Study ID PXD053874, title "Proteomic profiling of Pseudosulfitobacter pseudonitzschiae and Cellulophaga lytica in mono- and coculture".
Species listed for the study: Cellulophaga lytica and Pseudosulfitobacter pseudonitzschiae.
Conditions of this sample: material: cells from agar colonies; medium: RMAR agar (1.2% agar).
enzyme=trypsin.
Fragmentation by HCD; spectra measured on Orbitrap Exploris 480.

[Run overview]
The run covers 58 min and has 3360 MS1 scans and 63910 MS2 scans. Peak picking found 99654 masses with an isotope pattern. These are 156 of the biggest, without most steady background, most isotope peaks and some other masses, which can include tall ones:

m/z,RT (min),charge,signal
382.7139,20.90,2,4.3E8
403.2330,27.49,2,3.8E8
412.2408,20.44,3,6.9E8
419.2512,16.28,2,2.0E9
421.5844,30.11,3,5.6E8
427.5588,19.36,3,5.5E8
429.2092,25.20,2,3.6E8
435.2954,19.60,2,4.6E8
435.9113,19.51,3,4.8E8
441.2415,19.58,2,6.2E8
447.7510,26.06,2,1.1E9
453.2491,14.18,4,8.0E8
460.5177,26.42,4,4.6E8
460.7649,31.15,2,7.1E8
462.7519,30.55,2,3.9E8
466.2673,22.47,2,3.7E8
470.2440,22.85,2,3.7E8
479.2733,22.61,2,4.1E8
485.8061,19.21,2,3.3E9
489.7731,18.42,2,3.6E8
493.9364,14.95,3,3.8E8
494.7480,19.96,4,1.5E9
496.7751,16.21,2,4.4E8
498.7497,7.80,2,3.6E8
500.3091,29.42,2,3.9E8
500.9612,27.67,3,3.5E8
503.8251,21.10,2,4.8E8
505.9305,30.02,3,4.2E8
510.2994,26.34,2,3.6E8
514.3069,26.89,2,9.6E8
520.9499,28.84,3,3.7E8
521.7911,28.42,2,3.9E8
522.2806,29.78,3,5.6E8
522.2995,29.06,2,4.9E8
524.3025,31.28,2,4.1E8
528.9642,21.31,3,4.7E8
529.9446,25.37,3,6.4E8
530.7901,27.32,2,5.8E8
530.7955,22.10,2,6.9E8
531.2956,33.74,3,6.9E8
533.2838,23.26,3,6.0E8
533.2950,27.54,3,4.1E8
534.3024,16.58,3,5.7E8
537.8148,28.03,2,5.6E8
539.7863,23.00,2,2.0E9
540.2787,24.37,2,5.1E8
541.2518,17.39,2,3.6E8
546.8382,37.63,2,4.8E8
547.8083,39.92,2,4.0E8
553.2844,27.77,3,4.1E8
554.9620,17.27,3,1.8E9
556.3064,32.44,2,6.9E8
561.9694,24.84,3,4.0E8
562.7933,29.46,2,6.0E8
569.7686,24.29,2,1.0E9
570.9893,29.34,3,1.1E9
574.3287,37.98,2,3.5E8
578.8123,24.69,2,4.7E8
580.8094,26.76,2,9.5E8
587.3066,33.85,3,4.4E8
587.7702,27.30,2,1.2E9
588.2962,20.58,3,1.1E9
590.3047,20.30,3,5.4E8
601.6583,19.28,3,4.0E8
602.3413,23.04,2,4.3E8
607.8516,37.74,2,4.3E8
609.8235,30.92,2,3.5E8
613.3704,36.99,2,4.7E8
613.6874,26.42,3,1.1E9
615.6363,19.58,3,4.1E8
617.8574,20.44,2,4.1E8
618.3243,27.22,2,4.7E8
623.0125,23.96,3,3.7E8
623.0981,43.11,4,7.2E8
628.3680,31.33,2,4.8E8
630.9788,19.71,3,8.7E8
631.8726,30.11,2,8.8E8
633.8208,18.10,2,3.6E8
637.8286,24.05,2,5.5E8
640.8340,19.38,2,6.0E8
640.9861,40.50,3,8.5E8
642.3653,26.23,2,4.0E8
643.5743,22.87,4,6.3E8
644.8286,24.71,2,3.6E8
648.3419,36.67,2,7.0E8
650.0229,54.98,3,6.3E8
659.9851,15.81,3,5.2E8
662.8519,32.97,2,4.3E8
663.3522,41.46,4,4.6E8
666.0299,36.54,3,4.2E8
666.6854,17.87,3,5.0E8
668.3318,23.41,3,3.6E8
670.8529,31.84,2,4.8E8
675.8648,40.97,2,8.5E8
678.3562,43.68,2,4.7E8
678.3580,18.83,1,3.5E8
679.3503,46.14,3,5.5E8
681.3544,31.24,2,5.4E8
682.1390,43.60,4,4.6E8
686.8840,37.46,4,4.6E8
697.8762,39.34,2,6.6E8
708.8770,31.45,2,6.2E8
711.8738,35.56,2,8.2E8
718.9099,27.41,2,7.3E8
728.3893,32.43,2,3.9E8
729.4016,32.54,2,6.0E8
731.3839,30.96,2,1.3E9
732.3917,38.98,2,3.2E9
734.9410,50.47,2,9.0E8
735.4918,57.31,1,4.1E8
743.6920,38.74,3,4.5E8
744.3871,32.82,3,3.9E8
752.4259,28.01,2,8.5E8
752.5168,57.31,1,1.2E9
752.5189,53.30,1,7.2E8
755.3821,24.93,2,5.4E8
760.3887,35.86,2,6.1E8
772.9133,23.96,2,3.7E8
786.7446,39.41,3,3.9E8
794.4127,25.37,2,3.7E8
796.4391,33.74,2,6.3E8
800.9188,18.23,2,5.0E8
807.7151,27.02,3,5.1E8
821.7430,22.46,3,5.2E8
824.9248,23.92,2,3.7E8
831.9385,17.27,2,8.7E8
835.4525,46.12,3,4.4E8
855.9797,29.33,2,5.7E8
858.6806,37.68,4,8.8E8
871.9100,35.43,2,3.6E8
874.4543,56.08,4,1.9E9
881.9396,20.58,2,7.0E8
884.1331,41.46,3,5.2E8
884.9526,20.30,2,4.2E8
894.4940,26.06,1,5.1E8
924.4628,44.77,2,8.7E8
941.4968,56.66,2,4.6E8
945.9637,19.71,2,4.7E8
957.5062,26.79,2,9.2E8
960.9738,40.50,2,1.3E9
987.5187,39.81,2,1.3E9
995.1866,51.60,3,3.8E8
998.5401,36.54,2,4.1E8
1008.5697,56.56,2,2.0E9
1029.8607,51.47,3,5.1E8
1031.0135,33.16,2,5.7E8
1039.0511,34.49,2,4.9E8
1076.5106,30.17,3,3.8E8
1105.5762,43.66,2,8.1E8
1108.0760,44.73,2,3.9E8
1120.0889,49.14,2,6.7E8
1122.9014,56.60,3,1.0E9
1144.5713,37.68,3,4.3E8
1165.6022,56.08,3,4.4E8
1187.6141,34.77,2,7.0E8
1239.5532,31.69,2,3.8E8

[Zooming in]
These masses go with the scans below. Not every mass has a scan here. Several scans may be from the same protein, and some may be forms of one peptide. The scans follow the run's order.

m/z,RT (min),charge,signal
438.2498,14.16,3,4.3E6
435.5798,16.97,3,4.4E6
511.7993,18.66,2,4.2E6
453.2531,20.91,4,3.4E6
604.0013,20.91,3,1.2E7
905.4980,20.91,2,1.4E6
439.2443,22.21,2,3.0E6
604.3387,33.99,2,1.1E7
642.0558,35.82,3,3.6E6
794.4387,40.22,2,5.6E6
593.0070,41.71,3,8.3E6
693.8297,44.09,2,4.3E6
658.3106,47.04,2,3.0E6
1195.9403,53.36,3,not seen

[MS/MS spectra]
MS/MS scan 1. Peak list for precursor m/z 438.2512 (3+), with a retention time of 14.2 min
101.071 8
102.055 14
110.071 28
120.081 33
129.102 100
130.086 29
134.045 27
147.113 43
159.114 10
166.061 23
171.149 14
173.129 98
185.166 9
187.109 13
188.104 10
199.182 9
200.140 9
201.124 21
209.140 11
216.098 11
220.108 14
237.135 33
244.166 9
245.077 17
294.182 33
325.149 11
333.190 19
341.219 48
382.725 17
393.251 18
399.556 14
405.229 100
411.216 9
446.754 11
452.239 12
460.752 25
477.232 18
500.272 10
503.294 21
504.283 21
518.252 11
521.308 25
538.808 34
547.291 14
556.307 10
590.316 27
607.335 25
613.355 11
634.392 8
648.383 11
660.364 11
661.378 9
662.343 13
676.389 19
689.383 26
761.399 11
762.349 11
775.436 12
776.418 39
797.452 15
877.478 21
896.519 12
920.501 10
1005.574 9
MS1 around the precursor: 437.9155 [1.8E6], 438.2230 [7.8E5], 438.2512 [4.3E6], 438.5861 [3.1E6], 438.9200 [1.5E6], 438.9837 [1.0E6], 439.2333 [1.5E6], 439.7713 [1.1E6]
Explained peaks:
- immonium Q, 101.07
- immonium E, 102.06
- immonium H, 110.07
- immonium F, 120.08
- y1-H2O, 129.10
- y1-NH3, 130.09
- y1, 147.11
- a2, 209.14
- b2, 237.14
- y2, 294.18
- int(IQV), 341.22
- y3, 393.25
- y10+++, 405.23
- b8-NH3++, 452.24
- b8++, 460.75
- y8++, 503.29
- y4-NH3, 504.28
- y4, 521.31
- y9++, 538.81
- y10++, 607.34
- y5, 634.39
- y7, 877.48
- b8, 920.50
- y8, 1005.57
Matches: {"VHAKENIQVFK": "99%"}

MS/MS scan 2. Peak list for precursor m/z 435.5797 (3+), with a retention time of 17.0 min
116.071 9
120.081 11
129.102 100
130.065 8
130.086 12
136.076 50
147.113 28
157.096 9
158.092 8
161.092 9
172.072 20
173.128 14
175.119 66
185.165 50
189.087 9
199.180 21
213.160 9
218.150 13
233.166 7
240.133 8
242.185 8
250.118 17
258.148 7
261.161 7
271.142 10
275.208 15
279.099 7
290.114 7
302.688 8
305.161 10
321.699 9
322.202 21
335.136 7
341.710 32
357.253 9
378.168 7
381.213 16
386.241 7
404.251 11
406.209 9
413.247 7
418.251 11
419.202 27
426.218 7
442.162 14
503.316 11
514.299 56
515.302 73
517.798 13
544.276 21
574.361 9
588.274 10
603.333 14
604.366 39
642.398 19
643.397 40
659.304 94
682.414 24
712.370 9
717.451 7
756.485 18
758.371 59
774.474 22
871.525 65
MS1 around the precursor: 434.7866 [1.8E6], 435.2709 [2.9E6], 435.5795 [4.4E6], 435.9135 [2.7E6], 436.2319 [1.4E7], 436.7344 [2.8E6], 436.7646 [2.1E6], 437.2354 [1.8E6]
Explained peaks:
- a2, 129.10
- y1-NH3, 130.09
- immonium Y, 136.08
- y1, 147.11
- b2, 157.10
- b3, 271.14
- y2, 275.21
- y5++, 302.69
- int(GNY), 335.14
- y3-H2O, 386.24
- y3, 404.25
- y4, 503.32
- y9++, 517.80
- b6, 588.27
- y11++, 603.33
- y5, 604.37
- y6, 717.45
- y7, 774.47
- y8, 871.53
Matches: {"VGNYPGITVEKK": "99%"}
Likely interfering peptide: IVDYYAK (2+, m/z 436.23): b2 213.16, y2 218.15, y3 381.21, y4 544.28, y5 659.30, y6 758.37

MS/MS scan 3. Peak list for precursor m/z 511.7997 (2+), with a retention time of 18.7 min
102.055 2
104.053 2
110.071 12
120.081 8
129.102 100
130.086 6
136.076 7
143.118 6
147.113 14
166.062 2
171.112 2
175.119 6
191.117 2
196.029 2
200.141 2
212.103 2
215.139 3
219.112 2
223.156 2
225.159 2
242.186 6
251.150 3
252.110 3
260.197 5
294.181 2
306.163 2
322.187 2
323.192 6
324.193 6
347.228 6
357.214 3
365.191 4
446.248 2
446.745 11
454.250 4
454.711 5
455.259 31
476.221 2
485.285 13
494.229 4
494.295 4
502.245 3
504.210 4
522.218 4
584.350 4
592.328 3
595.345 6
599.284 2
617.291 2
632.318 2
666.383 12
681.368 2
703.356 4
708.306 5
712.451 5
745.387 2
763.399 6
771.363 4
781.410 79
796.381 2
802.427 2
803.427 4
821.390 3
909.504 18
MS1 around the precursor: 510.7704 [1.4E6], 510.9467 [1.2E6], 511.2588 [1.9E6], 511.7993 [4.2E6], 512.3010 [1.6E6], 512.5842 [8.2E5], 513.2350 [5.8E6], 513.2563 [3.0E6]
Explained peaks:
- immonium F, 120.08
- y1-H2O, 129.10
- y1-NH3, 130.09
- y1, 147.11
- b2-NH3, 225.16
- b2, 242.19
- y2, 260.20
- y3, 347.23
- b3, 357.21
- y8-H2O++, 446.25
- y8-NH3++, 446.75
- y8++, 455.26
- y4, 494.30
- y5, 595.35
- y6, 666.38
- b7-H2O, 745.39
- b7, 763.40
- y7, 781.41
- y8, 909.50
Matches: {"IKDATFSIK": "99%"}

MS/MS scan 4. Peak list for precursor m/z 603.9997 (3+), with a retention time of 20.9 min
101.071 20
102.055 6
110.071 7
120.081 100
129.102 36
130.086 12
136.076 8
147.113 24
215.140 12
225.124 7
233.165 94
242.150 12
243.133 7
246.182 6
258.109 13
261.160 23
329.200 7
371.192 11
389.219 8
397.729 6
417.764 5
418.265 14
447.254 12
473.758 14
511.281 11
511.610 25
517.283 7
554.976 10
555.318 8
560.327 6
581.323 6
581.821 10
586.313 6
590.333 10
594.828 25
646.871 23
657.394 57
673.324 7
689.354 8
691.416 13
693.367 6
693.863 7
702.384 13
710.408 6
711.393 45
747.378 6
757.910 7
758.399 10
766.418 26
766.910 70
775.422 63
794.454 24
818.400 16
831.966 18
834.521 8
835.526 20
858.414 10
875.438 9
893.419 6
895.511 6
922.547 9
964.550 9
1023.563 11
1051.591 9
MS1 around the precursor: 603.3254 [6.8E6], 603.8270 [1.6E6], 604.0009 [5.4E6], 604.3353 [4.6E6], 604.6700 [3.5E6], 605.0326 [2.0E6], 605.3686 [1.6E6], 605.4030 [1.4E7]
Explained peaks:
- immonium Q, 101.07
- immonium E, 102.06
- immonium H, 110.07
- immonium F, 120.08
- y1-H2O, 129.10
- y1-NH3, 130.09
- y1, 147.11
- int(EL-CO), 215.14
- int(EL-H2O), 225.12
- a2, 233.17
- int(LQ), 242.15
- int(EL), 243.13
- y2, 246.18
- int(QE), 258.11
- b2, 261.16
- y6++, 329.20
- int(LQE), 371.19
- b3, 389.22
- y7++, 397.73
- y4, 447.25
- y13+++, 517.28
- y14+++, 554.98
- y10-H2O++, 581.32
- y10-NH3++, 581.82
- y10++, 590.33
- y11++, 646.87
- y6, 657.39
- y12-H2O++, 702.38
- y12++, 711.39
- y13-H2O++, 766.42
- y13-NH3++, 766.91
- y13++, 775.42
- y7, 794.45
- y14++, 831.97
- y8, 922.55
- y9, 1051.59
Matches: {"FLQELQEKHPINSVK": "99%"}

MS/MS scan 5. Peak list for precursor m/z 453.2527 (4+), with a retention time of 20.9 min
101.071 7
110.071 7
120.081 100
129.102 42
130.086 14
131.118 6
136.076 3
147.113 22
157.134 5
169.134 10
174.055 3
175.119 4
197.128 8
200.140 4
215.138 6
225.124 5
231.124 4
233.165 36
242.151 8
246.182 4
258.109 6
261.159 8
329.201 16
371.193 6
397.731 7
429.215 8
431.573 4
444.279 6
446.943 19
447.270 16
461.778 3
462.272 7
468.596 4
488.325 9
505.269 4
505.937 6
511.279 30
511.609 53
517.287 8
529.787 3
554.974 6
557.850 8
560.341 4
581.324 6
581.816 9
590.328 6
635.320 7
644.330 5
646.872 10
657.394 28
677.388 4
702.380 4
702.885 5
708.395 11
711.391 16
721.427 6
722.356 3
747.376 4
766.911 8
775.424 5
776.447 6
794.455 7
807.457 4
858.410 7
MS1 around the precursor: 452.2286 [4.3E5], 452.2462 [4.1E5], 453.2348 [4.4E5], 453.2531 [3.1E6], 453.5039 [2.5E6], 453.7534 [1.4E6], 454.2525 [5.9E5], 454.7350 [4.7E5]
The same neutral mass as scan 4, in a different charge state and at about the same time. The peaks in common include scan 4's y7, y7++, y10++, y11++, y12++, y13++, y13+++ and y14+++.
Explained peaks:
- immonium Q, 101.07
- immonium H, 110.07
- immonium F, 120.08
- y1-H2O, 129.10
- y1-NH3, 130.09
- y1, 147.11
- a2, 233.17
- int(LQ), 242.15
- y2, 246.18
- int(QE), 258.11
- b2, 261.16
- y6++, 329.20
- int(LQE), 371.19
- y7++, 397.73
- y8++, 461.78
- y13+++, 517.29
- y14+++, 554.97
- y5, 560.34
- y10-H2O++, 581.32
- y10-NH3++, 581.82
- y10++, 590.33
- y11++, 646.87
- y6, 657.39
- y12-H2O++, 702.38
- y12-NH3++, 702.89
- y12++, 711.39
- y13-NH3++, 766.91
- y13++, 775.42
- y7-H2O, 776.45
- y7, 794.46
Matches: {"FLQELQEKHPINSVK": "99%"}

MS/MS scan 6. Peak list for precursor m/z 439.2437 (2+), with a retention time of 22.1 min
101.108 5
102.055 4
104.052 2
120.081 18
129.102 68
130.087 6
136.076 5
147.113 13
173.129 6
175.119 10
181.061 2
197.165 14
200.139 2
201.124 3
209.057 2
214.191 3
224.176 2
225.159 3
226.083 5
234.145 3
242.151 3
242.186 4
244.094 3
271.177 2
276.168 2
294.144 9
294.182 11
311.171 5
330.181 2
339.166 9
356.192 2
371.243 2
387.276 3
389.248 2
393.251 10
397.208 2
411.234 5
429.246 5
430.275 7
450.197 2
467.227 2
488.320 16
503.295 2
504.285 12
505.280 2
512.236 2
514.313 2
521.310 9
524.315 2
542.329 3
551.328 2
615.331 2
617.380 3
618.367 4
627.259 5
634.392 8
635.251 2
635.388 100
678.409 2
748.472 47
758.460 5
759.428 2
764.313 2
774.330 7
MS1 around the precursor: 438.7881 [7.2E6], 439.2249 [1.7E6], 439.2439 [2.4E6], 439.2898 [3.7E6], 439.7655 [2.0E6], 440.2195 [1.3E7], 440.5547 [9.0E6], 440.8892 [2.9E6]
Compared with scan 1, the neutral mass is about 435.26 Da lighter. Shared peaks include scan 1's y1, y2, y3, y4 and y5.
Explained peaks:
- immonium K, 101.11
- a1, 102.06
- immonium F, 120.08
- y1-H2O, 129.10
- y1-NH3, 130.09
- y1, 147.11
- b2-H2O, 226.08
- b2, 244.09
- y2, 294.18
- b3-H2O, 339.17
- int(NIQ), 356.19
- y3, 393.25
- b4-H2O, 467.23
- y4-NH3, 504.29
- y4, 521.31
- y5, 634.39
Matches: {"ENIQVFK": "99%"}
Likely interfering peptide: KAQTLFDDYSK (3+, m/z 439.22): b2 200.14, y2 234.15, y3 397.21, b4 429.25, y4 512.24, b5 542.33, y5 627.26, y6 774.33

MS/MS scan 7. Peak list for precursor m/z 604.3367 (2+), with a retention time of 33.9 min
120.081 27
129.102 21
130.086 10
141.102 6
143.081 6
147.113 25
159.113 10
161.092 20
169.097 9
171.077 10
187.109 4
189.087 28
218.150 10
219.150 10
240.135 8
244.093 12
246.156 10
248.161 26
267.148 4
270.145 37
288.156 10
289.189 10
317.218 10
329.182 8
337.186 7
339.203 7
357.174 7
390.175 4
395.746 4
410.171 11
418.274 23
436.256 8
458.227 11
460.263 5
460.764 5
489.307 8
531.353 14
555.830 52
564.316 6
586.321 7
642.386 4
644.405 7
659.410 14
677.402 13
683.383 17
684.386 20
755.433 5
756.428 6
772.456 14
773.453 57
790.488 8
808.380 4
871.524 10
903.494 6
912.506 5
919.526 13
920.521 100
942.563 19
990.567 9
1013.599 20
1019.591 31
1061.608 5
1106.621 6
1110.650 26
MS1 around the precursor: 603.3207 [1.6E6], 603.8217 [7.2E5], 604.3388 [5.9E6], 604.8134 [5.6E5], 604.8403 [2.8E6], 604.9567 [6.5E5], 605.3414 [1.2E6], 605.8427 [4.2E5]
Explained peaks:
- immonium F, 120.08
- y1-H2O, 129.10
- y1-NH3, 130.09
- y1, 147.11
- int(SV-CO), 159.11
- a2, 161.09
- int(SV-H2O), 169.10
- b2-H2O, 171.08
- int(SV), 187.11
- b2, 189.09
- b3-H2O, 270.15
- b3, 288.16
- y3, 317.22
- int(FNQ), 390.18
- y8++, 460.76
- y5, 531.35
- y6-NH3, 642.39
- y6, 659.41
- y7-NH3, 756.43
- y7, 773.45
- y8-NH3, 903.49
- y8, 920.52
- y9, 1019.59
- y10, 1106.62
Matches: {"TSVFNQLTGLK": "99%"}

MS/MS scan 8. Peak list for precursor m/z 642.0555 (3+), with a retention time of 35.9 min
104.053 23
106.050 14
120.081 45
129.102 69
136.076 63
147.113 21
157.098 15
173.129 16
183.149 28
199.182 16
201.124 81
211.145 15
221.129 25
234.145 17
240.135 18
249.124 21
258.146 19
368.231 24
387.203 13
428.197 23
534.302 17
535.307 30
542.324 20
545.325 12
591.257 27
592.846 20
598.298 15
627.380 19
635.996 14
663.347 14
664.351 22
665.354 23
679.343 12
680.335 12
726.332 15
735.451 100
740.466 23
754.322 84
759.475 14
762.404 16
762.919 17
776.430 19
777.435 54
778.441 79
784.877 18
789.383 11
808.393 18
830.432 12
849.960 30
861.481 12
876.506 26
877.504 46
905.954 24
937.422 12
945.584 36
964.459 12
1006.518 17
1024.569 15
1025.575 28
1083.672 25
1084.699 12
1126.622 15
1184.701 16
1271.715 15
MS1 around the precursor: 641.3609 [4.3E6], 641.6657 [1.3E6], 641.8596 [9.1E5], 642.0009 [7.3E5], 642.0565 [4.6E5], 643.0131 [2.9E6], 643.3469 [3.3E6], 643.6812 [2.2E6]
Explained peaks:
- y1-H2O, 129.10
- y1, 147.11
- y9-H2O++, 535.31
- y10++, 592.85
- b6, 627.38
- b7, 740.47
- y7, 861.48
- y10, 1184.70
Matches: {"KGITLNIPLLEEKLNTK": "90%"}

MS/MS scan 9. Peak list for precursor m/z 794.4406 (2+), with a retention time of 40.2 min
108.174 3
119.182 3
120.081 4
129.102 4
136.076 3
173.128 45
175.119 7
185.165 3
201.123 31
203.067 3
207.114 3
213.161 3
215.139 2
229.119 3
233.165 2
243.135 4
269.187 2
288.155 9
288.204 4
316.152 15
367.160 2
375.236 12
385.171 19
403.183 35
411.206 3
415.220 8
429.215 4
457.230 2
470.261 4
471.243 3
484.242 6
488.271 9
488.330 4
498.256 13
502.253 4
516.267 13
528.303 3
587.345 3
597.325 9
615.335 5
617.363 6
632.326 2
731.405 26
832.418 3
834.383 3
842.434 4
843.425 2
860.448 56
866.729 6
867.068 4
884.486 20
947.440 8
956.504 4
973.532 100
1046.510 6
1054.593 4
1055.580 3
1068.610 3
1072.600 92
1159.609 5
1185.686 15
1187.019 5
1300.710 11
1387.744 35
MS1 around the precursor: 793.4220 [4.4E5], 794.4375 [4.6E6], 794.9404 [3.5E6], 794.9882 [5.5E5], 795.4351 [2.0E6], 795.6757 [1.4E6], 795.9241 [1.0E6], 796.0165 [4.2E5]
Explained peaks:
- a2, 173.13
- y1, 175.12
- int(IV-CO), 185.17
- b2, 201.12
- int(SD), 203.07
- int(IV), 213.16
- int(LE-CO), 215.14
- int(DI), 229.12
- int(LE), 243.14
- b3, 288.16
- y2, 288.20
- int(ISD), 316.15
- y3, 375.24
- b4-H2O, 385.17
- b4, 403.18
- int(SDIV), 415.22
- a5, 488.27
- b5-H2O, 498.26
- b5, 516.27
- b6-H2O, 597.33
- b6, 615.34
- y5, 617.36
- y6, 731.41
- y7-H2O, 842.43
- y7-NH3, 843.43
- y7, 860.45
- y8-NH3, 956.50
- y8, 973.53
- y9-H2O, 1054.59
- y9-NH3, 1055.58
- y9, 1072.60
- y10, 1185.69
- y11, 1300.71
- y12, 1387.74
Matches: {"SISDIVLENELSLR": "90%"}
Likely interfering peptide: EWLLVDAEGETLGR (2+, m/z 794.41): b3 429.22, y8 832.42, y9 947.44, y10 1046.51

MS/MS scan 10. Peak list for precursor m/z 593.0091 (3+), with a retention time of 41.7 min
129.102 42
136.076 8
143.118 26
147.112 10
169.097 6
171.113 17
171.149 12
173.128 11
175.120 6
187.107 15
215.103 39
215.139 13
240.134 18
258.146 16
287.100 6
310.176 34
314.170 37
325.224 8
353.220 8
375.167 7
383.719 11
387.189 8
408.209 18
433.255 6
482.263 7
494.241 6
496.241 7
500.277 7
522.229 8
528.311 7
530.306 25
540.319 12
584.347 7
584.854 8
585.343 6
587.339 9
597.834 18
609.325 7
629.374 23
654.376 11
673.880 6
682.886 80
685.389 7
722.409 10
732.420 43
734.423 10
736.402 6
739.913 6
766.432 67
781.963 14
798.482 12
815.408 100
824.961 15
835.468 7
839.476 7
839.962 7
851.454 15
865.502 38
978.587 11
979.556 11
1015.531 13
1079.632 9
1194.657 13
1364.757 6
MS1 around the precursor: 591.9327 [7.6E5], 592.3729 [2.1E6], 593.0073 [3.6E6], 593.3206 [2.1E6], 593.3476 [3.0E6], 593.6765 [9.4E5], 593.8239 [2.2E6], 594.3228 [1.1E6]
Explained peaks:
- y1-H2O, 129.10
- immonium Y, 136.08
- y1, 147.11
- b2-NH3, 169.10
- y2, 310.18
- y4, 496.24
- b10++, 528.31
- b6, 584.35
- b11++, 584.85
- precursor-NH3+++, 587.34
- y5, 609.33
- b7, 685.39
- y6, 722.41
- b14++, 734.42
- y13++, 739.91
- b8, 798.48
- y15++, 824.96
- y7, 851.45
- y8, 979.56
Matches: {"KGIGIDTLKELIADYK": "99%"}

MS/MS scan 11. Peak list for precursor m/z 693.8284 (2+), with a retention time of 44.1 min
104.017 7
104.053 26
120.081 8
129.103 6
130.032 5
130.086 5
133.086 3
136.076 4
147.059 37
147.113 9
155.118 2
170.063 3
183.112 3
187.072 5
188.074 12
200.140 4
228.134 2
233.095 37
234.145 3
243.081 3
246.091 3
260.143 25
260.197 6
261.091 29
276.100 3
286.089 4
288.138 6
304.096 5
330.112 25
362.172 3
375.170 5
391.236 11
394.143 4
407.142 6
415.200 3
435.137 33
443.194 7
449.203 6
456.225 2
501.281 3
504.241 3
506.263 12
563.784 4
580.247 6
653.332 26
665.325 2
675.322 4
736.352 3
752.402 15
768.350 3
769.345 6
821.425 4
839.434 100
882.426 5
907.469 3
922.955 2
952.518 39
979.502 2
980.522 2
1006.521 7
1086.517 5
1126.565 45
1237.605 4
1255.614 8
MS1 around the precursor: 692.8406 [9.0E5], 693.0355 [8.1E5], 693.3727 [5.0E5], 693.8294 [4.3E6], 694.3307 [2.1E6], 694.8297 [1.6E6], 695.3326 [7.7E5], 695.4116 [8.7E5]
Explained peaks:
- immonium M, 104.05
- immonium F, 120.08
- y1-H2O, 129.10
- y1-NH3, 130.09
- y1, 147.11
- a2, 233.10
- b2-H2O, 243.08
- int(C[+71.0371]I-CO), 260.14
- y2, 260.20
- b2, 261.09
- int(EC[+71.0371]-CO), 276.10
- int(C[+71.0371]I), 288.14
- int(EC[+71.0371]), 304.10
- int(VFD), 362.17
- int(C[+71.0371]IS), 375.17
- y3, 391.24
- int(FDM), 394.14
- a3, 407.14
- b3, 435.14
- int(SVFD), 449.20
- y4, 506.26
- y9++, 563.78
- y5, 653.33
- y6, 752.40
- y7-H2O, 821.43
- y7, 839.43
- y8, 952.52
- y9, 1126.57
- y10-H2O, 1237.61
- y10, 1255.61
Matches: {"MEC[+71.0371]ISVFDMLK": "90%"}

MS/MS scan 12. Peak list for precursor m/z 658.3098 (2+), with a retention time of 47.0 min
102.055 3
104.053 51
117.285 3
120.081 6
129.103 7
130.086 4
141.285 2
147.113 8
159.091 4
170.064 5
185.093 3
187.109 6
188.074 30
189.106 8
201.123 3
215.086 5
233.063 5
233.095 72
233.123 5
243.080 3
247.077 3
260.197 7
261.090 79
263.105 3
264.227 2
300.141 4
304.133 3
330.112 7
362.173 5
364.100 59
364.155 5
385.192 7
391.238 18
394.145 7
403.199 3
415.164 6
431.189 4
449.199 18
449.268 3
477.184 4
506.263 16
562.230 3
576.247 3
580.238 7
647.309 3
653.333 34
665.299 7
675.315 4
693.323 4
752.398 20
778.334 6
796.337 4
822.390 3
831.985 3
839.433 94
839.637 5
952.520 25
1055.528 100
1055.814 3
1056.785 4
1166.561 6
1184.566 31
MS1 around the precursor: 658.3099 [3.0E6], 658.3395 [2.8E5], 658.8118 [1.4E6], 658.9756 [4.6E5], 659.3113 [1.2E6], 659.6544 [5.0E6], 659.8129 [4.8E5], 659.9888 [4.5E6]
Relative to scan 11, the neutral mass is about 71.04 Da lighter. The peaks in common include scan 11's y1, y2, y3, y4, y5, y6, y7 and y8. Shifted by that mass: that scan's b3 to 364.10, y9 to 1055.53, y10 to 1184.57.
Explained peaks:
- immonium E, 102.06
- immonium M, 104.05
- immonium F, 120.08
- y1-H2O, 129.10
- y1-NH3, 130.09
- y1, 147.11
- int(SV), 187.11
- int(IS), 201.12
- a2, 233.10
- b2-H2O, 243.08
- int(DM), 247.08
- y2, 260.20
- b2, 261.09
- int(FD), 263.11
- int(CIS), 304.13
- int(VFD), 362.17
- b3, 364.10
- y3, 391.24
- int(FDM), 394.15
- int(CISV), 403.20
- b4, 477.18
- y4, 506.26
- y5, 653.33
- y6, 752.40
- y7, 839.43
- y8, 952.52
- y9, 1055.53
- y10-H2O, 1166.56
- y10, 1184.57
Matches: {"MECISVFDMLK": "90%"}

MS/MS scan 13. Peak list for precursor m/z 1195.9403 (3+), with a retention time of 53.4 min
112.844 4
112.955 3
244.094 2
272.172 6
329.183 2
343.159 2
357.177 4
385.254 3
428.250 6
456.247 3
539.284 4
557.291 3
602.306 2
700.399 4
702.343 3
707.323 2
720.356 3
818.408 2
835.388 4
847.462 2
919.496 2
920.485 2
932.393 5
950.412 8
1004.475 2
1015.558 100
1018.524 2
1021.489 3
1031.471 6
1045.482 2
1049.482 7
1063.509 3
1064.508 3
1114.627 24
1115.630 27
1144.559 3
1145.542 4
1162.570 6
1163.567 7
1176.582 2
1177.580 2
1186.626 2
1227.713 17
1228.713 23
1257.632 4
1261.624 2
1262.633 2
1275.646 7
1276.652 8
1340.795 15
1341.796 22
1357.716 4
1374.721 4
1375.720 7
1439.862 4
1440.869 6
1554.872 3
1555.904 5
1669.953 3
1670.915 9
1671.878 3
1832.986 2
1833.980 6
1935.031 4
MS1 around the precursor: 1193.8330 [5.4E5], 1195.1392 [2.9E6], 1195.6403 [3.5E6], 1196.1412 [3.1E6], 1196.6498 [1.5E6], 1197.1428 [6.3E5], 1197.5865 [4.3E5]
Explained peaks: none made
Matches: unassigned

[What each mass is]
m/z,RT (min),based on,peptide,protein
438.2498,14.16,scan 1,VHAKENIQVFK,L-serine dehydratase (F0RAD3)
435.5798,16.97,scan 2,VGNYPGITVEKK,Ferrous iron transport protein B (F0RAB3)
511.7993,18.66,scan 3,IKDATFSIK,Ferrous iron transport protein B (F0RAB3)
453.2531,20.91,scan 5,FLQELQEKHPINSVK,L-serine dehydratase (F0RAD3)
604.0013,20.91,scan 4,FLQELQEKHPINSVK,L-serine dehydratase (F0RAD3)
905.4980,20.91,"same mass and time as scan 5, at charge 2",FLQELQEKHPINSVK,L-serine dehydratase (F0RAD3)
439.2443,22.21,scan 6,ENIQVFK,L-serine dehydratase (F0RAD3)
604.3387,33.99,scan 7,TSVFNQLTGLK,Ferrous iron transport protein B (F0RAB3)
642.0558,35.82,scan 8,KGITLNIPLLEEKLNTK,Ferrous iron transport protein B (F0RAB3)
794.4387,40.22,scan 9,SISDIVLENELSLR,L-serine dehydratase (F0RAD3)
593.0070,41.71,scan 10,KGIGIDTLKELIADYK,Ferrous iron transport protein B (F0RAB3)
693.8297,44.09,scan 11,MEC[+71.0371]ISVFDMLK,L-serine dehydratase (F0RAD3)
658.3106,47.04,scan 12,MECISVFDMLK,L-serine dehydratase (F0RAD3)
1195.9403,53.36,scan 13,unassigned,-

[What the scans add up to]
- Scans 1, 4, 5, 6, 9, 11 and 12: 5 peptides of L-serine dehydratase (Celly_2679, F0RAD3). These scans cover residues 1-11, 31-45, 158-168 and 190-203 of its 474 residues.
- Scans 2, 3, 7, 8 and 10: 5 peptides of Ferrous iron transport protein B (Celly_1633, F0RAB3). These scans cover residues 18-28, 31-42, 130-146, 154-169 and 220-228 of its 740 residues.